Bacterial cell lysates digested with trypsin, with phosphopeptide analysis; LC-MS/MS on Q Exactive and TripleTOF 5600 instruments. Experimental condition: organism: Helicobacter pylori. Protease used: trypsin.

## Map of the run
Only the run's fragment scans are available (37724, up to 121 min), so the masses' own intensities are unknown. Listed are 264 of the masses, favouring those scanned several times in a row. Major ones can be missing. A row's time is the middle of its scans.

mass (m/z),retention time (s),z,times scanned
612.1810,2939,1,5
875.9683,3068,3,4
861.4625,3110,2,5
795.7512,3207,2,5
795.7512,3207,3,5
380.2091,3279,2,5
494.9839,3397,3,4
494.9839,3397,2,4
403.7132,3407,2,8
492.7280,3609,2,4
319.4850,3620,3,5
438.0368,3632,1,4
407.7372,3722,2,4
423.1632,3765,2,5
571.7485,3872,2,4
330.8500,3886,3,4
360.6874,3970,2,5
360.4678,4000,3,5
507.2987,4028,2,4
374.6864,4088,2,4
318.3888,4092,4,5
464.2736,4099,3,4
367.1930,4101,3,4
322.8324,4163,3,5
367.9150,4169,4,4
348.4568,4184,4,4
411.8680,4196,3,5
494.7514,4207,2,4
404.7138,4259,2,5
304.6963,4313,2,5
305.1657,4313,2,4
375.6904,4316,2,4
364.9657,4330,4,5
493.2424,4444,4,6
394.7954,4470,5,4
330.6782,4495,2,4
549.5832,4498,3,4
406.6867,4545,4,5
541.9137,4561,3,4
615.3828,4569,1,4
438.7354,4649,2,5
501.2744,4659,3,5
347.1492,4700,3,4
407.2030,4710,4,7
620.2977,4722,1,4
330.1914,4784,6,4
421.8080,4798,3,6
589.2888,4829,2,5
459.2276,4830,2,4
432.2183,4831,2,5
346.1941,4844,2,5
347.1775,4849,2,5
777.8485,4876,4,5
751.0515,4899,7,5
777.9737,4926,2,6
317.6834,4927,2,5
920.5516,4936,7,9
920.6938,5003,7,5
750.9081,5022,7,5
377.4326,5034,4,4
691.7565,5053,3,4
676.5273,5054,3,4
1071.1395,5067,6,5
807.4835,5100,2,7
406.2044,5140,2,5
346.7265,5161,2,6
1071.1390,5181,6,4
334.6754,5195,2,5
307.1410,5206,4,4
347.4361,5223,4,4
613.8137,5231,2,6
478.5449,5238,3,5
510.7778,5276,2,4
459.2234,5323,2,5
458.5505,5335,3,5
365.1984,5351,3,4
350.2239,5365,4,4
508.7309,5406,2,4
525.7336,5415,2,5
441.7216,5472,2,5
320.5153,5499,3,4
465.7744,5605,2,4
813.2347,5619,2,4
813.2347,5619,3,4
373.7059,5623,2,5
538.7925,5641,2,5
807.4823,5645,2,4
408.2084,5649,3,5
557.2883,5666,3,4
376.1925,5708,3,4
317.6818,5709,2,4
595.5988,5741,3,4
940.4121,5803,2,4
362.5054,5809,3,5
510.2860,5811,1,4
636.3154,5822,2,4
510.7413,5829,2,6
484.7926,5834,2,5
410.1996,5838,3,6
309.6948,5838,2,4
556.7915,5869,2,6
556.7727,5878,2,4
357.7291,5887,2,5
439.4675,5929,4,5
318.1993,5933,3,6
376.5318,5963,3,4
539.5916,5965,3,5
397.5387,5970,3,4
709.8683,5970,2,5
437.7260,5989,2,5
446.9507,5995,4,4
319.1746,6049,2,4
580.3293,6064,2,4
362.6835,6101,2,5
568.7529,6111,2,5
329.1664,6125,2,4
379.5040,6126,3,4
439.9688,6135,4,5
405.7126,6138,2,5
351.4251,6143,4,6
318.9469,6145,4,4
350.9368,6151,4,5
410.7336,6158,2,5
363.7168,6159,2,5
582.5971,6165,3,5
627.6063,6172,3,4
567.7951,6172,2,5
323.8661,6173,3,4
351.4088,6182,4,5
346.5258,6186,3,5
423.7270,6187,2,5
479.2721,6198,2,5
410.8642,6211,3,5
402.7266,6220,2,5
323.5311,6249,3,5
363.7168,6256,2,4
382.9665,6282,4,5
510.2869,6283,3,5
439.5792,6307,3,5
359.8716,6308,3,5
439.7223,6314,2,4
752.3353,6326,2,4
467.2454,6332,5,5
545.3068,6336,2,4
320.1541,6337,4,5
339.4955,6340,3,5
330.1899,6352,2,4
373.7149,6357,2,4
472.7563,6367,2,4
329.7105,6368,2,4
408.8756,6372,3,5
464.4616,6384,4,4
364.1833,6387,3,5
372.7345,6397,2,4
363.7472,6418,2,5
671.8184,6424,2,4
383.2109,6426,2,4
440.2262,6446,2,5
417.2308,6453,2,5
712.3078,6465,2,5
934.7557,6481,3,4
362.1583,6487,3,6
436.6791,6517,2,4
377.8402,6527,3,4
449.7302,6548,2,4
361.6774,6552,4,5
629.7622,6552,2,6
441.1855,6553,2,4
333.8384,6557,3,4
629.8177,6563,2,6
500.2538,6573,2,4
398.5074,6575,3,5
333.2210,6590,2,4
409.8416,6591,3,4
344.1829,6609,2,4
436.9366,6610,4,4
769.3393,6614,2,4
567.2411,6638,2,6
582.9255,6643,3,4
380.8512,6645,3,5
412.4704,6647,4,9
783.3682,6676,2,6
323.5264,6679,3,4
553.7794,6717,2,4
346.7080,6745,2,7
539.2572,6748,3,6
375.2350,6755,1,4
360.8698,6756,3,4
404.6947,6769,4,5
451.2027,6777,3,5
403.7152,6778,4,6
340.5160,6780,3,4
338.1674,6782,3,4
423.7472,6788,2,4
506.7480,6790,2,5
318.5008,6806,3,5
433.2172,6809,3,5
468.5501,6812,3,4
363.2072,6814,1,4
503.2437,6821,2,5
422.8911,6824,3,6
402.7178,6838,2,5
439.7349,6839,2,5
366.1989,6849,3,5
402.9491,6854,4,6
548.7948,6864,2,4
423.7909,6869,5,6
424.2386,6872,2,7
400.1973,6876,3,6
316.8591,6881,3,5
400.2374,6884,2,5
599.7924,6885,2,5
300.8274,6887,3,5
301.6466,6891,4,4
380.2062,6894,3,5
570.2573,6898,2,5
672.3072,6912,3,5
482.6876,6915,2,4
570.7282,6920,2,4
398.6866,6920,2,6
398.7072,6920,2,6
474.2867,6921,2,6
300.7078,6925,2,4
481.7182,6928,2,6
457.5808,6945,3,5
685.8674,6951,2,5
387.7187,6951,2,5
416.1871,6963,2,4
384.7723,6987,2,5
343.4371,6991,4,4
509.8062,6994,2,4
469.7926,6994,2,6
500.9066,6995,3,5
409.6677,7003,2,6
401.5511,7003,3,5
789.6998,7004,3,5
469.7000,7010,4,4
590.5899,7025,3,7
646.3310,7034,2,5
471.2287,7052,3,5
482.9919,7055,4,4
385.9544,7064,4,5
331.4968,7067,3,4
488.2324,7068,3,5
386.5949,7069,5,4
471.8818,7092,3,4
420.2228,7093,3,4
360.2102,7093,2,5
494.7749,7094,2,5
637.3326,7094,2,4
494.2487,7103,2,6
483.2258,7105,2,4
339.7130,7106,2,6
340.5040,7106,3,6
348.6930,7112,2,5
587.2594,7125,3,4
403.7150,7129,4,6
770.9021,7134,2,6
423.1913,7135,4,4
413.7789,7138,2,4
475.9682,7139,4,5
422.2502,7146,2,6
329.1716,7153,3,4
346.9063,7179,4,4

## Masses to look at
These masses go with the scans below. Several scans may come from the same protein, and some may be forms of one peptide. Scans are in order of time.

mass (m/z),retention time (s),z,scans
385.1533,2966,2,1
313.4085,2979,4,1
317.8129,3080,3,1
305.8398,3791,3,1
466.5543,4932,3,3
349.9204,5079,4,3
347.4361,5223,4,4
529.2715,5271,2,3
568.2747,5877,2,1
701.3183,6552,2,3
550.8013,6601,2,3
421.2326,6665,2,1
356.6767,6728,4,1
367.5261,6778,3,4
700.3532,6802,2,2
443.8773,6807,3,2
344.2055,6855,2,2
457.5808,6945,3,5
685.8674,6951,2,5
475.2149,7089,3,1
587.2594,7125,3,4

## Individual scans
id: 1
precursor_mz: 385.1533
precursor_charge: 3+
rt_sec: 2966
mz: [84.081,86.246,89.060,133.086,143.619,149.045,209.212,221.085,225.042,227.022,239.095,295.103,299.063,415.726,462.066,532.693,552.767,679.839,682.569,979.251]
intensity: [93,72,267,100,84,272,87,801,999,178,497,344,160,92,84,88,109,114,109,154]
Fragment assignments: no ion series assigned
Candidate peptides: not identified

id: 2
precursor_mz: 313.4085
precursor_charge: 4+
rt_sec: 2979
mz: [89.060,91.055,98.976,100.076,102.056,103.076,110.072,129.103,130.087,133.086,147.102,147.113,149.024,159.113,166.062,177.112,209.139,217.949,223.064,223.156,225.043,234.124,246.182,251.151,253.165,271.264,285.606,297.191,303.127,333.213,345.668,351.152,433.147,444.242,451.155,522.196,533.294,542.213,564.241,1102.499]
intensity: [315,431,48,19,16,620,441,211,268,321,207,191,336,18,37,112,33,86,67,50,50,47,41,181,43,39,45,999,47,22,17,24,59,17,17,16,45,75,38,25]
Fragment assignments: y1 +K at 147.113, y2 +V at 246.182, y3 +S at 333.213, y5 +AE at 533.294, b2 +LH at 251.151, y1-H2O at 129.103, y1-NH3 at 130.087, y4-H2O at 444.242, b5-NH3 at 564.241, b6-NH3++ at 351.152, a2 at 223.156, Imm-E at 102.056, Imm-H at 110.072
Candidate peptides: {"LHQSDHAESVK": 0.99}
Protein: a variant or close relative of Peptide methionine sulfoxide reductase MsrA/MsrB (msrAB, Q9ZMK8)

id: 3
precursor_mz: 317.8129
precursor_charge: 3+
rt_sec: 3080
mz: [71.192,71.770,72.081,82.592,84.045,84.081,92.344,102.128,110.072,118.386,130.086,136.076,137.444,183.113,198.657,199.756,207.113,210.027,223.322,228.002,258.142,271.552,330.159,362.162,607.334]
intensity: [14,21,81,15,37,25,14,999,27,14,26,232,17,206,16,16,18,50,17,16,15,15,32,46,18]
Fragment assignments: y3++ +HEK at 207.113, y5++ +YM(+15.99) at 362.162, y1-NH3 at 130.086, y2-H2O at 258.142, y5-CH4SO++ at 330.159, Imm-V at 72.081, Imm-E-H2O at 84.045, Imm-K-NH3 at 84.081, Imm-H at 110.072, Imm-Y at 136.076
Candidate peptides: {"EVYM(+15.99)HEK": 0.90}
Protein: Transcriptional regulatory protein ArsR (arsR, O24973)

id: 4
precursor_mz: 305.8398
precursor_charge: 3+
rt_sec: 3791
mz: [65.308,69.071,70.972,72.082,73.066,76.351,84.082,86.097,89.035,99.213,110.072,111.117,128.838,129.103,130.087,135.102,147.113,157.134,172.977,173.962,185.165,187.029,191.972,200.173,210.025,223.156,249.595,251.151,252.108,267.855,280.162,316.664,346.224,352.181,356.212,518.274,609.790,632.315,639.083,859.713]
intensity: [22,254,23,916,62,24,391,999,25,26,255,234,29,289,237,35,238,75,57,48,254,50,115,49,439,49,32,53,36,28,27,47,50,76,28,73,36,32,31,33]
Fragment assignments: y1 +K at 147.113, y4 +HYA at 518.274, y5 +N at 632.315, y5++ at 316.664, y6++ +A at 352.181, y1-H2O at 129.103, y1-NH3 at 130.087, a2 at 185.165, int NH at 252.108, Imm-V at 72.082, Imm-K-NH3 at 84.082, Imm-L/I at 86.097, Imm-H at 110.072
Candidate peptides: {"VIANHYAK": 0.75, "other": 0.25}
Protein: a variant or close relative of F0F1 ATP synthase subunit delta (HG562_05515, A0AAE7P4Z3), if the peptide is right

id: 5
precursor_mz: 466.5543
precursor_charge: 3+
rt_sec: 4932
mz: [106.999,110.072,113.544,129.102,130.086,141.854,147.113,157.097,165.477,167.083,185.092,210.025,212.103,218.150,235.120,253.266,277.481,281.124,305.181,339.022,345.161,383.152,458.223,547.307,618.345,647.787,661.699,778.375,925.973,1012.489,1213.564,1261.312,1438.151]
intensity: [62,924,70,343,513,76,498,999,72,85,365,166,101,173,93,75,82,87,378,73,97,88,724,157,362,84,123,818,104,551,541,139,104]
Fragment assignments: y1 +K at 147.113, y2 +A at 218.150, y3 +S at 305.181, y5 +IE at 547.307, y6 +A at 618.345, y7 +C(+57.02) at 778.375, y8++ +H at 458.223, y9 +P at 1012.489, y11 +NS at 1213.564, b2 +SP at 185.092, y1-H2O at 129.102, y1-NH3 at 130.086, b2-H2O at 167.083, b3-H2O at 281.124, a2 at 157.097, int PN at 212.103, int PH at 235.120, int C(+57.02)AI at 345.161, Imm-H at 110.072
Candidate peptides: {"SPNSPHC(+57.02)AIESAK": 0.99}
Protein: GMP synthase [glutamine-hydrolyzing] (guaA, A0AAE7TR21)

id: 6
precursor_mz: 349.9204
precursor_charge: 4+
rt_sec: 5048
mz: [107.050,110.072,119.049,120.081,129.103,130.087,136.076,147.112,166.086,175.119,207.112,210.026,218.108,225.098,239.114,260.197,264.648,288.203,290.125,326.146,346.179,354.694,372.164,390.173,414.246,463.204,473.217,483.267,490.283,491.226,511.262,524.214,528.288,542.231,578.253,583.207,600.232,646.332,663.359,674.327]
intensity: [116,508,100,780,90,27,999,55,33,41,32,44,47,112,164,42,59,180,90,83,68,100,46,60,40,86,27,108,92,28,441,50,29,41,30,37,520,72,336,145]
Fragment assignments: y1 +F at 166.086, y3 +HS at 390.173, y4 +T at 491.226, y5 +S at 578.253, b3 +KRE at 414.246, b4 +N at 528.288, b4++ at 264.648, b5++ +Y at 346.179, y3-H2O at 372.164, y4-H2O at 473.217, b4-NH3 at 511.262, b5-NH3 at 674.327, int HS at 225.098, int TH at 239.114, int STH at 326.146, Imm-H at 110.072, Imm-F at 120.081, Imm-Y at 136.076
Candidate peptides: {"KRENYQSTHSF": 0.99}
Protein: Hydrogenase/urease maturation factor HypB (hypB, Q9ZKU8)

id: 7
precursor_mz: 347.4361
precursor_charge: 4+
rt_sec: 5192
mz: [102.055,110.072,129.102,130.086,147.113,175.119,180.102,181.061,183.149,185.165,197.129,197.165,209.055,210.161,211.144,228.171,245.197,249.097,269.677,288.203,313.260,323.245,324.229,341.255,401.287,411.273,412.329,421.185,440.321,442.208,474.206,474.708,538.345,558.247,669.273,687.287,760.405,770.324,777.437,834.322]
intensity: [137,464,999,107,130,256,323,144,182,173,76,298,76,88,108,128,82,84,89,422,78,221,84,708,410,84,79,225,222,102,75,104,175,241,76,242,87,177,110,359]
Fragment assignments: y1 +K at 147.113, y3 +C(+57.02)N at 421.185, y4 +H at 558.247, y5 +E at 687.287, y6 +M(+15.99) at 834.322, y7++ +I at 474.206, b2 +KV at 228.171, b3 +I at 341.255, b4 +V at 440.321, y1-H2O at 129.102, y1-NH3 at 130.086, y5-H2O at 669.273, y6-CH4SO at 770.324, y7-CH4SO++ at 442.208, b2-H2O at 210.161, b2-NH3 at 211.144, b3-H2O at 323.245, b3-NH3 at 324.229, a3 at 313.260, a4 at 412.329, Imm-E at 102.055, Imm-H at 110.072
Candidate peptides: {"KVIVIM(+15.99)EHC(+57.02)NK": 0.99}
Protein: Succinyl-CoA:3-ketoacid coenzyme A transferase subunit B (scoB, P56007)

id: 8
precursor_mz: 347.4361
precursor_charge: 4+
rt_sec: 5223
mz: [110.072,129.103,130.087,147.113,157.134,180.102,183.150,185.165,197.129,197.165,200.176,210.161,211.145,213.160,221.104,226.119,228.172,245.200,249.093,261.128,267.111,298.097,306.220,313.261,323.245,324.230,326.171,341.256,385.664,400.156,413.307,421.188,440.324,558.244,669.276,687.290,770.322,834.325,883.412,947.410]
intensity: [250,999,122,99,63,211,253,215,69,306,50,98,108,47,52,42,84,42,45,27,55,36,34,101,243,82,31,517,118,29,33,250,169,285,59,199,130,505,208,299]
Same precursor as scan 7. Shared peaks include scan 7's b2, b3, b4, y1, y3, y4, y5 and y6.
Fragment assignments: y1 +K at 147.113, y3 +C(+57.02)N at 421.188, y4 +H at 558.244, y5 +E at 687.290, y6 +M(+15.99) at 834.325, y7 +I at 947.410, b2 +KV at 228.172, b3 +I at 341.256, b4 +V at 440.324, y1-H2O at 129.103, y1-NH3 at 130.087, y5-H2O at 669.276, y6-CH4SO at 770.322, y7-CH4SO at 883.412, b2-H2O at 210.161, b2-NH3 at 211.145, b3-H2O at 323.245, b3-NH3 at 324.230, a2 at 200.176, a3 at 313.261, int VI-CO at 185.165, int VI at 213.160, int IM(+15.99) at 261.128, int EH at 267.111, int HC(+57.02) at 298.097, Imm-H at 110.072
Candidate peptides: {"KVIVIM(+15.99)EHC(+57.02)NK": 0.99}
Protein: Succinyl-CoA:3-ketoacid coenzyme A transferase subunit B (scoB, P56007)

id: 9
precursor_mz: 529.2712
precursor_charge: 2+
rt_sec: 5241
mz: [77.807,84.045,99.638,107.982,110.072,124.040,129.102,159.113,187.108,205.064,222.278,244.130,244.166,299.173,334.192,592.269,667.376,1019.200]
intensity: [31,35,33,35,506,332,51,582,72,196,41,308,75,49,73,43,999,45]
Fragment assignments: y2 +PK at 244.166, y6 at 667.376, y6++ at 334.192, b2 +SV at 187.108, b3 +G at 244.130, y1-H2O at 129.102, a2 at 159.113, int GM(+15.99) at 205.064, Imm-Q-NH3 at 84.045
Candidate peptides: {"SVGM(+15.99)PPQTPK": 0.90}
Protein: Urease accessory protein UreF (ureF, A0A6F8EFB2)

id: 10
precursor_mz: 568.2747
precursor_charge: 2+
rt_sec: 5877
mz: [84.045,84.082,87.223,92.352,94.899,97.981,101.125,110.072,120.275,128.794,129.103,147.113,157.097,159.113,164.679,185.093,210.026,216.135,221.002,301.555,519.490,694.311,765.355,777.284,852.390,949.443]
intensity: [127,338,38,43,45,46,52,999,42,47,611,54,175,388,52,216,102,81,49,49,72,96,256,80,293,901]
Fragment assignments: y1 +K at 147.113, y8 at 694.311, y9 +A at 765.355, y10 +S at 852.390, y11 +P at 949.443, y1-H2O at 129.103, y2-H2O at 216.135, a2 at 159.113, Imm-K-NH3 at 84.082
Candidate peptides: {"SVPSASGMGGASK": 0.90}
Protein: a variant or close relative of UPF0323 lipoprotein HP_0232 (HP_0232, O25018)

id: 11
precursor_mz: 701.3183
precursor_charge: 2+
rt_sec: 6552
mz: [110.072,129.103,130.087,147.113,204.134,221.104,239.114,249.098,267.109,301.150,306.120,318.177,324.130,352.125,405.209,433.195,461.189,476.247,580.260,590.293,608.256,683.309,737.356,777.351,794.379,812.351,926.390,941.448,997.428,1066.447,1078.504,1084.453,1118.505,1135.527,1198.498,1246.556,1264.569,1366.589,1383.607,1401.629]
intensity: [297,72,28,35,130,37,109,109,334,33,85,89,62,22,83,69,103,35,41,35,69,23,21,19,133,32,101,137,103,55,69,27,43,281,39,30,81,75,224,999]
Fragment assignments: y1 +K at 147.113, y2 +G at 204.134, y3 +N at 318.177, y4 +S at 405.209, y5 +A at 476.247, y6 +N at 590.293, y7 +F at 737.356, y8 +G at 794.379, y9 +F at 941.448, y10 +H at 1078.504, y11 +G at 1135.527, y12 +E at 1264.569, b2 +HE at 267.109, b3 +G at 324.130, b4 +H at 461.189, b5 +F at 608.256, b7 +GF at 812.351, b8 +N at 926.390, b9 +A at 997.428, b10 +S at 1084.453, b11 +N at 1198.498, y1-H2O at 129.103, y1-NH3 at 130.087, y3-NH3 at 301.150, y8-NH3 at 777.351, y11-NH3 at 1118.505, y12-H2O at 1246.556, b2-H2O at 249.098, b3-H2O at 306.120, b10-H2O at 1066.447, a2 at 239.114, a4 at 433.195, a5 at 580.260, parent at 1401.629, Imm-H at 110.072
Candidate peptides: {"HEGHFGFNASNGK": 0.99}
Protein: Chaperonin GroEL (groEL, P42383)

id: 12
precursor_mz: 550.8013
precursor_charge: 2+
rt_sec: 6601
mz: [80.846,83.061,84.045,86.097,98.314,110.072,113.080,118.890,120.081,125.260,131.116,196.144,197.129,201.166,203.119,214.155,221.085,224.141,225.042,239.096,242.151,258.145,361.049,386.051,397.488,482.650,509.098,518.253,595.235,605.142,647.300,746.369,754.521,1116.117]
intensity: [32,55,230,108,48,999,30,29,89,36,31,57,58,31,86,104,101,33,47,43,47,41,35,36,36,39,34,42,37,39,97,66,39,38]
Fragment assignments: y4 at 518.253, y5 +E at 647.300, y6 +V at 746.369, b2 +QI at 242.151, y2-NH3 at 258.145, b2-H2O at 224.141, a2 at 214.155, Imm-E-H2O at 84.045, Imm-L/I at 86.097
Candidate peptides: {"QIIVEENQK": 0.50, "QILVEENQK": 0.50}
The I/L forms fit the peaks equally well.
Protein: C-N hydrolase family amidase (HPATCC43504_00050, A0AAD1D9J8)

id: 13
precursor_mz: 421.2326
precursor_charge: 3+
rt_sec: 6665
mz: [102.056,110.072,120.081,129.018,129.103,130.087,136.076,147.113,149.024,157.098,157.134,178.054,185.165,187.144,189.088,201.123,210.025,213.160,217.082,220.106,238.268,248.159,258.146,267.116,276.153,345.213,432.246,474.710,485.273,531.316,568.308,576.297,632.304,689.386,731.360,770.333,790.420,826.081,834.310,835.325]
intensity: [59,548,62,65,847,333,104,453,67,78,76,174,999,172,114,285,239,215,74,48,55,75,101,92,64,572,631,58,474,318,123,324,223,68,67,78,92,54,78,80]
Fragment assignments: y1 +K at 147.113, y2 +T at 248.159, y3 +P at 345.213, y4 +S at 432.246, y5 +V at 531.316, b5 at 485.273, b6 +M(+15.99) at 632.304, y1-H2O at 129.103, y1-NH3 at 130.087, b6-CH4SO at 568.308
Candidate peptides: {"KLGADM(+15.99)VVSPTK": 0.99}
Protein: Potassium channel protein (CV728_02885, A0A518YEL9)

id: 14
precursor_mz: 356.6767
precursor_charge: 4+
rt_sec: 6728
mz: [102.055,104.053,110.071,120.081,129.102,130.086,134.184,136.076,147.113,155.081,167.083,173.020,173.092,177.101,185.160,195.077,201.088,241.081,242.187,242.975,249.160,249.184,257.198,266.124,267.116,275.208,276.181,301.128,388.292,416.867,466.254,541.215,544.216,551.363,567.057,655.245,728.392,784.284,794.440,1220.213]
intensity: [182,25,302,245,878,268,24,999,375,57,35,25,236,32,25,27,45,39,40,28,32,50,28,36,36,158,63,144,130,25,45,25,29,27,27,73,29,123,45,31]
Fragment assignments: y1 +K at 147.113, y2 +K at 275.208, y3 +L at 388.292, y4++ +Y at 276.181, y6 +QD at 794.440, y7++ +H at 466.254, b2 +AE at 201.088, y1-H2O at 129.102, y1-NH3 at 130.086, y2-H2O at 257.198, a2 at 173.092, int LK at 242.187, int HQ at 266.124, int YH at 301.128, int YHQD at 544.216, Imm-E at 102.055, Imm-H at 110.071, Imm-Y at 136.076
Candidate peptides: {"AEEYHQDYLKK": 0.99}
Protein: Peptide methionine sulfoxide reductase MsrA/MsrB (msrAB, Q9ZMK8)

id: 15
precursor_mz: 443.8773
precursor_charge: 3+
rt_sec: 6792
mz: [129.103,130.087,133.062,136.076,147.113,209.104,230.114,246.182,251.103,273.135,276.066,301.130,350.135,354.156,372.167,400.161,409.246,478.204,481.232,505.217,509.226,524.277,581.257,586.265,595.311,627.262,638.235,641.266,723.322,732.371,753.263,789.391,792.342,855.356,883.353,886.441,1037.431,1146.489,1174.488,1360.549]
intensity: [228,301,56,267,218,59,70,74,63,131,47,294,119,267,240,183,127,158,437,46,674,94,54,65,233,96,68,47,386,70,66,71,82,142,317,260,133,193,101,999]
Fragment assignments: y1 +K at 147.113, y5 at 627.262, b2 +TQ at 230.114, y1-H2O at 129.103, y1-NH3 at 130.087, Imm-Y at 136.076
Candidate peptides: {"TQIASTTSDYDK": 0.90}
Protein: Chaperonin GroEL (groEL, P42383)

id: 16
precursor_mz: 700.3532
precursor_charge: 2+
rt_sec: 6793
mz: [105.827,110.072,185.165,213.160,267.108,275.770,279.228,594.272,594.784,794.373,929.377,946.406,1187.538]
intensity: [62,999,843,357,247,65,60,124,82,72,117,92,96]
Fragment assignments: y8 at 946.406, y10 +IQ at 1187.538, y10++ at 594.272, b2 +VI at 213.160, y8-NH3 at 929.377, a2 at 185.165, Imm-H at 110.072
Candidate peptides: {"VIIQDNMHSNTK": 0.60, "other": 0.40}
Protein: Flagellar hook-associated protein FlgL (flgL, A0ABD7CBN3), if the peptide is right

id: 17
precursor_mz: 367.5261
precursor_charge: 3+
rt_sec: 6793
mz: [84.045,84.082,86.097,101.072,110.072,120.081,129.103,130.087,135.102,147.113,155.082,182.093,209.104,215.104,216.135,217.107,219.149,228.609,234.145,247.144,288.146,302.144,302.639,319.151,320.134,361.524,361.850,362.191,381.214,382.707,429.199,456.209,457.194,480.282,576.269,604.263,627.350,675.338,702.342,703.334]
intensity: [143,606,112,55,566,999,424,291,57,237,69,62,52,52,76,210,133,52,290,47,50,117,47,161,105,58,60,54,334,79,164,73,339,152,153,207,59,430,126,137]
Fragment assignments: y1 +K at 147.113, y2 +S at 234.145, y3 +F at 381.214, y4 +V at 480.282, y5 +F at 627.350, y6++ +H at 382.707, y1-H2O at 129.103, y1-NH3 at 130.087, y2-H2O at 216.135, b2-H2O at 182.093, b3-H2O at 319.151, b3-NH3 at 320.134, b4-H2O at 456.209, b4-NH3 at 457.194, b4-H2O++ at 228.609, b5-NH3 at 604.263, b5-H2O++ at 302.144, b6-H2O at 702.342, b6-NH3 at 703.334, a1 at 101.072, parent-H2O+++ at 361.524, parent-NH3+++ at 361.850, int AH at 209.104, int FV-CO at 219.149, int FV at 247.144, Imm-Q-NH3 at 84.045, Imm-K-NH3 at 84.082, Imm-H at 110.072, Imm-F at 120.081
Candidate peptides: {"QAHHFVFSK": 0.99}
Protein: UDP-3-O-acyl-N-acetylglucosamine deacetylase (lpxC, Q9ZM50)

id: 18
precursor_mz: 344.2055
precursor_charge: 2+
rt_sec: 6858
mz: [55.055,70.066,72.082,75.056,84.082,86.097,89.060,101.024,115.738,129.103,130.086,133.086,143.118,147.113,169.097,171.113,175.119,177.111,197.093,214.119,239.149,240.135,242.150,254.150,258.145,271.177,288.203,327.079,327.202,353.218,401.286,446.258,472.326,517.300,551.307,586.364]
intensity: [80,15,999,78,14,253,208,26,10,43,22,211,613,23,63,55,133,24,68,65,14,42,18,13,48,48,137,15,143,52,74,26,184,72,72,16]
Fragment assignments: y1 +K at 147.113, y4 +GLE at 446.258, y5 +A at 517.300, b2 +GI at 171.113, b3 +A at 242.150, y1-H2O at 129.103, y1-NH3 at 130.086, y2-H2O at 258.145, a2 at 143.118, Imm-K-NH3 at 84.082, Imm-L/I at 86.097
Candidate peptides: {"GIAGLEK": 0.70, "other": 0.30}
Protein: ATP-dependent zinc metalloprotease FtsH (ftsH, P71408), if the peptide is right

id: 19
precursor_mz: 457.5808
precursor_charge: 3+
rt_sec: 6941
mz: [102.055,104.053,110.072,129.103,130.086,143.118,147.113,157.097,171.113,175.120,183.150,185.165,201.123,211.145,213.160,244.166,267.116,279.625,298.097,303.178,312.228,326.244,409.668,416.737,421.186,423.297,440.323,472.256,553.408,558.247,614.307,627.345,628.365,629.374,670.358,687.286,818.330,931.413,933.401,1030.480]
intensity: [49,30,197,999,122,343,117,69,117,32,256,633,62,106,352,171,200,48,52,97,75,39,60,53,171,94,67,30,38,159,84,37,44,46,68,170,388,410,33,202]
Against scan 7, the neutral mass is about 15.99 Da lighter. The peaks in common include scan 7's b4, y1, y3, y4 and y5. Moved by the same mass: scan 7's y6 to 818.330.
Fragment assignments: y1 +K at 147.113, y3 +C(+57.02)N at 421.186, y4 +H at 558.247, y4++ at 279.625, y5 +E at 687.286, y6 +M at 818.330, y6++ at 409.668, y7 +I at 931.413, y8 +V at 1030.480, b4 at 440.323, b5 +I at 553.408, y1-H2O at 129.103, y1-NH3 at 130.086, b2-NH3 at 211.145, b4-NH3 at 423.297, int VIV at 312.228, int IVI at 326.244, Imm-E at 102.055, Imm-M at 104.053, Imm-H at 110.072
Candidate peptides: {"KVIVIMEHC(+57.02)NK": 0.99}
Protein: Succinyl-CoA:3-ketoacid coenzyme A transferase subunit B (scoB, P56007)

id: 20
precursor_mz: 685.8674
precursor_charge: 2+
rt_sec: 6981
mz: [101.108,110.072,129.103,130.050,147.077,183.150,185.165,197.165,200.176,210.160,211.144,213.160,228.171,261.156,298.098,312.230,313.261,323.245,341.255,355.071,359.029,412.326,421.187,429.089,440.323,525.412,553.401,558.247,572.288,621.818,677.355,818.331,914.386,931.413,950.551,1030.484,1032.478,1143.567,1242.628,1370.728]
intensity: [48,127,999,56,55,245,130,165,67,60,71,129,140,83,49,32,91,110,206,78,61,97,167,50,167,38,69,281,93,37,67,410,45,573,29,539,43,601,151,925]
The same neutral mass as scan 19, at another charge. The peaks in common include that scan's b4, y3, y4, y6, y7 and y8.
Fragment assignments: y2 +NK at 261.156, y3 +C(+57.02) at 421.187, y4 +H at 558.247, y6 +ME at 818.331, y7 +I at 931.413, y8 +V at 1030.484, y9 +I at 1143.567, y9++ at 572.288, y10 +V at 1242.628, y10++ at 621.818, b2 +KV at 228.171, b3 +I at 341.255, b4 +V at 440.323, b8 at 950.551, y1-H2O at 129.103, y7-NH3 at 914.386, b2-H2O at 210.160, b2-NH3 at 211.144, b3-H2O at 323.245, a1 at 101.108, a2 at 200.176, a3 at 313.261, a4 at 412.326, parent-NH3++ at 677.355, parent at 1370.728, int VI-CO at 185.165, int VI at 213.160, int HC(+57.02) at 298.098, int VIV at 312.230, Imm-H at 110.072
Candidate peptides: {"KVIVIMEHC(+57.02)NK": 0.99}
Protein: Succinyl-CoA:3-ketoacid coenzyme A transferase subunit B (scoB, P56007)

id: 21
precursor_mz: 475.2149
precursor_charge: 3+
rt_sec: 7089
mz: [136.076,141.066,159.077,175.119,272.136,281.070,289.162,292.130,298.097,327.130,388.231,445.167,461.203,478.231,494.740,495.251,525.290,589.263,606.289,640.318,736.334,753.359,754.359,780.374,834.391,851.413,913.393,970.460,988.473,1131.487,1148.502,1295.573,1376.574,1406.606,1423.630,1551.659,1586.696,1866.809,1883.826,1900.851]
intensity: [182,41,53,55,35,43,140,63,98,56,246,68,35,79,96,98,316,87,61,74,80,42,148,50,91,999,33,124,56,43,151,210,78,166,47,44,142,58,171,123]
Fragment assignments: y1 +R at 175.119, y2 +N at 289.162, y3 +V at 388.231, y4 +H at 525.290, y5 +D at 640.318, y6 +N at 754.359, y7 +P at 851.413, y8 +H at 988.473, y8++ at 494.740, y9 +C(+57.02) at 1148.502, y10 +F at 1295.573, y2-NH3 at 272.136, y7-NH3 at 834.391, y8-H2O at 970.460, y9-NH3 at 1131.487, b5-NH3++ at 327.130, parent at 1423.630, int C(+57.02)H at 298.097, int FC(+57.02)H at 445.167
Candidate peptides: {"QFC(+57.02)HPNDHVNR": 0.99}
Protein: Aspartate ammonia-lyase (aspA, P56149)

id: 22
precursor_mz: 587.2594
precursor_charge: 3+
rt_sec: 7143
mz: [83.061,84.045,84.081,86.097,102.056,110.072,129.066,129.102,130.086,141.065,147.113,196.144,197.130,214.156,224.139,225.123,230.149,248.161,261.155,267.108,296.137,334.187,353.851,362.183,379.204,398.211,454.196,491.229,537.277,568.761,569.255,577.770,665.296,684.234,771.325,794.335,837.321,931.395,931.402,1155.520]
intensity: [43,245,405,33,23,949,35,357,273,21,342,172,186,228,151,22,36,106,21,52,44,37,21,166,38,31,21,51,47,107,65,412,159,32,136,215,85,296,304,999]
Fragment assignments: no ion series assigned
Candidate peptides: none found

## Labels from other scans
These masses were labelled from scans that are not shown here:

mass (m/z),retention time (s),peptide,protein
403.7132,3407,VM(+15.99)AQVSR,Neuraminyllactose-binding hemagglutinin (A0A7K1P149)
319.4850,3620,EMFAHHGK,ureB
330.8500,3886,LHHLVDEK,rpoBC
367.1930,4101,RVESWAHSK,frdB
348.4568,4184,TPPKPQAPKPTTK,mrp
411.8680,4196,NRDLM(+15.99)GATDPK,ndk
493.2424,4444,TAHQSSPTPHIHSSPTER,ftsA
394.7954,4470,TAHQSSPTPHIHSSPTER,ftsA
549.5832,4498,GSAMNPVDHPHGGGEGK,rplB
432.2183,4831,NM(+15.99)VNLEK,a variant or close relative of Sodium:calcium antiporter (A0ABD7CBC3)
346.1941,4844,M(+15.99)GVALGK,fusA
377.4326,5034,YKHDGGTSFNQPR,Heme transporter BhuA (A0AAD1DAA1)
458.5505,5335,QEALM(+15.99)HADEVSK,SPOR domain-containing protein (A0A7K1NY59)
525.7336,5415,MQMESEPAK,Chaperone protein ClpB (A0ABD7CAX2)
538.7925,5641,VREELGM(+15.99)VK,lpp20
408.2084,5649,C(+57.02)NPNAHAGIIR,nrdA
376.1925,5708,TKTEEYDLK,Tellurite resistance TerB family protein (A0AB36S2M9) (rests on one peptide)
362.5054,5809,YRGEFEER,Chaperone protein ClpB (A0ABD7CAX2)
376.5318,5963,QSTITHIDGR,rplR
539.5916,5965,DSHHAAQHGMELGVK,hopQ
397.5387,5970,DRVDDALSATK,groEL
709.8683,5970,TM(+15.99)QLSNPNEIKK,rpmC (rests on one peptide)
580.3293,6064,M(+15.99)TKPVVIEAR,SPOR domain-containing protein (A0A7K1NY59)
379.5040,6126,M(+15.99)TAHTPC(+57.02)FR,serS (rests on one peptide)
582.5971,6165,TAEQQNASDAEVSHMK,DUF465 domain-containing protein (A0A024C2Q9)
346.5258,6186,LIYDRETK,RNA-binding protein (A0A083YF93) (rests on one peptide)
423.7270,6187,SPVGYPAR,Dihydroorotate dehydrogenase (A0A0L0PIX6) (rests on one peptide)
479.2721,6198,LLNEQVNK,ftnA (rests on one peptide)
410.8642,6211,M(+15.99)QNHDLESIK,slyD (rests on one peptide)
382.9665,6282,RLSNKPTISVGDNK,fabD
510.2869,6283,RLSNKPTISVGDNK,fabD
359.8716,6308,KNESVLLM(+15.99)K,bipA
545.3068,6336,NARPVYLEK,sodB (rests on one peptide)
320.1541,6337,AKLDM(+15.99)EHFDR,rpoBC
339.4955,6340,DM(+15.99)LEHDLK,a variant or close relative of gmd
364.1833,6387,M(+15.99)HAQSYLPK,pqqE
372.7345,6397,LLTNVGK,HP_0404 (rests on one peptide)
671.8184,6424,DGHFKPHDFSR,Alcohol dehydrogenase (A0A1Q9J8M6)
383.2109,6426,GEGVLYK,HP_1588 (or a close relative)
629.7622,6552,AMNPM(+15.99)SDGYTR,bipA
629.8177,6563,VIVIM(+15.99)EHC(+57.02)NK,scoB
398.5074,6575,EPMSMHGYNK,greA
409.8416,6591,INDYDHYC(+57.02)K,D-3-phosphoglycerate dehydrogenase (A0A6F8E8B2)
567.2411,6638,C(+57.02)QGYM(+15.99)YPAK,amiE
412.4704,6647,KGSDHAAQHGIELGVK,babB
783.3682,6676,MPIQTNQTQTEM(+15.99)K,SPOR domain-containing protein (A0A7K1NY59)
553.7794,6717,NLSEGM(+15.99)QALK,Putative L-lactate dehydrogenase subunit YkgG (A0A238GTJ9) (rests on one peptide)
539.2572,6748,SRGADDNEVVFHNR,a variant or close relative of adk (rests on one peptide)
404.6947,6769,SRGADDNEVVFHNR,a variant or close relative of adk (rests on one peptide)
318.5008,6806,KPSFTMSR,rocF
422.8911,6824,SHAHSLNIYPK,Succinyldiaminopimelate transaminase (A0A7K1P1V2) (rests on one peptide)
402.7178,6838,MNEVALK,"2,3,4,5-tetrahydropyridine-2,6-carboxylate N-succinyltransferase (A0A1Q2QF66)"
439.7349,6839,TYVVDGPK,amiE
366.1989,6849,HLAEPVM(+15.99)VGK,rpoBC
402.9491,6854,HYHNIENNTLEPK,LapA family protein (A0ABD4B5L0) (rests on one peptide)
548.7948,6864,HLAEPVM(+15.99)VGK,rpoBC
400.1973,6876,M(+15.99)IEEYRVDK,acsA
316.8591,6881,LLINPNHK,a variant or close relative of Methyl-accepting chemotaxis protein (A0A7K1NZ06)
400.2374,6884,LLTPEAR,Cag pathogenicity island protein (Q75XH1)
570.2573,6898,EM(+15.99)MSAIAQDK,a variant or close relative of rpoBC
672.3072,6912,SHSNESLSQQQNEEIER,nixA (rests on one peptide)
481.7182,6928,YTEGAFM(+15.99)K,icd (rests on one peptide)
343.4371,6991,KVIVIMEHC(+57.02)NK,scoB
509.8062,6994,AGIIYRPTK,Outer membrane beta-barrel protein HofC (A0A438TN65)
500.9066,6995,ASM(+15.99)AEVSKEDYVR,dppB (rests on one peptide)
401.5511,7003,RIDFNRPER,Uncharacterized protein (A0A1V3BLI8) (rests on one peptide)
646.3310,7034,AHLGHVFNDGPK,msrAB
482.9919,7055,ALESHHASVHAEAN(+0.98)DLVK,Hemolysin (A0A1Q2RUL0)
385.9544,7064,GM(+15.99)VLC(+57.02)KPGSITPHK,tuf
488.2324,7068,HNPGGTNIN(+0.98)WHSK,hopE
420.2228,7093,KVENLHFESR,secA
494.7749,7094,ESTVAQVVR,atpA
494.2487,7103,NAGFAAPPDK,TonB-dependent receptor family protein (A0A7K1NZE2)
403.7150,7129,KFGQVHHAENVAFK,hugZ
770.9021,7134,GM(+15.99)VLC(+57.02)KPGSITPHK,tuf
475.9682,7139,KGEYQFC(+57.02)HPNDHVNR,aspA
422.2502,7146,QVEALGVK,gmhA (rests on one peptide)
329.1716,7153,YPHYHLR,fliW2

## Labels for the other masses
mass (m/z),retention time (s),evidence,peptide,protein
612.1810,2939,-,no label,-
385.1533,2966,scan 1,no label,-
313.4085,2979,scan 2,LHQSDHAESVK,a variant or close relative of msrAB
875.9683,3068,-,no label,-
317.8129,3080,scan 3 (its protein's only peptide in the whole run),EVYM(+15.99)HEK,arsR (rests on one peptide)
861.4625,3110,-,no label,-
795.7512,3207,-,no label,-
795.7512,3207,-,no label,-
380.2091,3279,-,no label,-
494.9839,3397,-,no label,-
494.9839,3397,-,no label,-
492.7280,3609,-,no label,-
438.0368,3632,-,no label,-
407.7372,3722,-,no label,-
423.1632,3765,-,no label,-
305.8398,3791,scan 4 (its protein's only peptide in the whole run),VIANHYAK (uncertain),"a variant or close relative of F0F1 ATP synthase subunit delta (A0AAE7P4Z3), if the peptide is right (rests on one peptide)"
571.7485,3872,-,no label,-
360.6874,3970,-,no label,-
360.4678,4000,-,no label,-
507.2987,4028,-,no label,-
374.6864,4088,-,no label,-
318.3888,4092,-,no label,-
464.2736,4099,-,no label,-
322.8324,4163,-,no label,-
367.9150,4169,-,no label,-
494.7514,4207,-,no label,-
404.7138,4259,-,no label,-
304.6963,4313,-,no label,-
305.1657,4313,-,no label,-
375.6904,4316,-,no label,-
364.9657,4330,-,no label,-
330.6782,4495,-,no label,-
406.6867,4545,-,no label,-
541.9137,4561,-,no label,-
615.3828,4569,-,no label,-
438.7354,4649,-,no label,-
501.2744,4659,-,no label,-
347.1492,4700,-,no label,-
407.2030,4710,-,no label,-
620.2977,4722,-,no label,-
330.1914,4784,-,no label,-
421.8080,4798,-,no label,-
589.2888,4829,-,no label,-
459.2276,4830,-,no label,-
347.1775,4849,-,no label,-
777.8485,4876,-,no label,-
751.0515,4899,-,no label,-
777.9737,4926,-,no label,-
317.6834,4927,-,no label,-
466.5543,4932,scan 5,SPNSPHC(+57.02)AIESAK,guaA
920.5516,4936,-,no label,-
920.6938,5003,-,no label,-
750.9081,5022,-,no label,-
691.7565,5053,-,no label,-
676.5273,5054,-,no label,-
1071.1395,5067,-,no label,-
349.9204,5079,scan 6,KRENYQSTHSF,hypB
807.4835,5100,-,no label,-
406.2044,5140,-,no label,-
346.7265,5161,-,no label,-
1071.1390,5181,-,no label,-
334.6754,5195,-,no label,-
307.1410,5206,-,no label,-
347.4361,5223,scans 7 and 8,KVIVIM(+15.99)EHC(+57.02)NK,scoB
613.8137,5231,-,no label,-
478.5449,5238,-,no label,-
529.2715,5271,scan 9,SVGM(+15.99)PPQTPK,ureF
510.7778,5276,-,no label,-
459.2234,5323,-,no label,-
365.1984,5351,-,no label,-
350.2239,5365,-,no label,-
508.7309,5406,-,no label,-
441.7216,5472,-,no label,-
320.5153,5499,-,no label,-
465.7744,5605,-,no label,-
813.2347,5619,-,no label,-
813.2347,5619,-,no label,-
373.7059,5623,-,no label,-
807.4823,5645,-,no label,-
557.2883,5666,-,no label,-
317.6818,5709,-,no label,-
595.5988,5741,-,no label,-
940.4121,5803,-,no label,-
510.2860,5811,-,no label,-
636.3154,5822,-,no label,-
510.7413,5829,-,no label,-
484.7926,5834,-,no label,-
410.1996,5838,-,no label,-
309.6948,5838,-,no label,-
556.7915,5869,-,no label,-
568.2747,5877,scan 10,SVPSASGMGGASK,a variant or close relative of HP_0232
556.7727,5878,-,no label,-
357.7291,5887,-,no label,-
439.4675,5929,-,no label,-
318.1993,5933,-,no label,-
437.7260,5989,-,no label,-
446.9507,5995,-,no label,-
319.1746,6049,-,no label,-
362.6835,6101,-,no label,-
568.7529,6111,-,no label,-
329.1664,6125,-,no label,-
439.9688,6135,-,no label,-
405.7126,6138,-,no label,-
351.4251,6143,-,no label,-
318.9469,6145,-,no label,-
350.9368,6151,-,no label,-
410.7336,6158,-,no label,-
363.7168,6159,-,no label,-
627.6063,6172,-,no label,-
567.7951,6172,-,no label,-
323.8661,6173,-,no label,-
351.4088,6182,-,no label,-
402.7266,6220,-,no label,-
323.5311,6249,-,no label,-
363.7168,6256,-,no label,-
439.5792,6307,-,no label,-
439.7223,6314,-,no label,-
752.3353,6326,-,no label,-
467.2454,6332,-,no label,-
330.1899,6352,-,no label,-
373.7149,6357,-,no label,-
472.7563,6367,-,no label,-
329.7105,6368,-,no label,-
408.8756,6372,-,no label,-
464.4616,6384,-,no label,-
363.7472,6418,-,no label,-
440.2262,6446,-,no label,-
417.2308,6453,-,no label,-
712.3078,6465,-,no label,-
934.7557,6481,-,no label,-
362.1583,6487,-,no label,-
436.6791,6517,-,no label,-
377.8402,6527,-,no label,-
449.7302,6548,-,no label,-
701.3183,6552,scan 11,HEGHFGFNASNGK,groEL
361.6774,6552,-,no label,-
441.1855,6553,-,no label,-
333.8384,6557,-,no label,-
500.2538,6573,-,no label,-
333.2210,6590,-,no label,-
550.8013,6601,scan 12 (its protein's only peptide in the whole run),QIIVEENQK (I or L uncertain),C-N hydrolase family amidase (A0AAD1D9J8) (rests on one peptide)
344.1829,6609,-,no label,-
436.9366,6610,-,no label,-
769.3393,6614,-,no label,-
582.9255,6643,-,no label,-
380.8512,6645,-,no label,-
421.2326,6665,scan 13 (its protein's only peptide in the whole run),KLGADM(+15.99)VVSPTK,Potassium channel protein (A0A518YEL9) (rests on one peptide)
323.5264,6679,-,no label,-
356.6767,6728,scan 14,AEEYHQDYLKK,msrAB
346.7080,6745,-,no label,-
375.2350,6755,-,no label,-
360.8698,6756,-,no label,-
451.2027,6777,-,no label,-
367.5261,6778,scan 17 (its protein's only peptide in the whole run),QAHHFVFSK,lpxC (rests on one peptide)
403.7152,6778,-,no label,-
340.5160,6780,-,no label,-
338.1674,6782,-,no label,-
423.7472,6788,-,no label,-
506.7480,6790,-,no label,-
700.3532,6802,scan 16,VIIQDNMHSNTK (uncertain),"flgL, if the peptide is right"
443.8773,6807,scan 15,TQIASTTSDYDK,groEL
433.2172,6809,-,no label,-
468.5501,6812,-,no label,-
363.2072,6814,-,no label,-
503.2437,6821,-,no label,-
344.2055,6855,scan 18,GIAGLEK (uncertain),"ftsH, if the peptide is right"
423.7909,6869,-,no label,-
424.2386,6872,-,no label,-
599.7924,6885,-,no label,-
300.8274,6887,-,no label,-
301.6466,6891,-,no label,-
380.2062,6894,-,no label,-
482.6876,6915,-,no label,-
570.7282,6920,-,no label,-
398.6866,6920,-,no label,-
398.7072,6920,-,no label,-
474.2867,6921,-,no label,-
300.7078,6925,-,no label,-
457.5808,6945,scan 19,KVIVIMEHC(+57.02)NK,scoB
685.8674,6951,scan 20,KVIVIMEHC(+57.02)NK,scoB
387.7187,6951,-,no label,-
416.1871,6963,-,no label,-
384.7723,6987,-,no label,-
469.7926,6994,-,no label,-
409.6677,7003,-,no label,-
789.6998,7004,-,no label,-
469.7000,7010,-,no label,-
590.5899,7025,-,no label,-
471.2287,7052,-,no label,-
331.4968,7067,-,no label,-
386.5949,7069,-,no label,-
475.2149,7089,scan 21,QFC(+57.02)HPNDHVNR,aspA
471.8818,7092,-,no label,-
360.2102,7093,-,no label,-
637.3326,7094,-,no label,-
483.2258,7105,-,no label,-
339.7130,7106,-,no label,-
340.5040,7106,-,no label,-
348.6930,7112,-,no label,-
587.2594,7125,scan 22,no label,-
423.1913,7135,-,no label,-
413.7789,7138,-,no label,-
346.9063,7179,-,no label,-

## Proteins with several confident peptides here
- Scans 2 and 14: 2 peptides of Peptide methionine sulfoxide reductase MsrA/MsrB (msrAB, Q9ZMK8) or of its close relatives.
- Scans 11 and 15: 2 peptides of Chaperonin GroEL (groEL, P42383). These scans cover residues 350-361 and 469-481 of its 546 residues.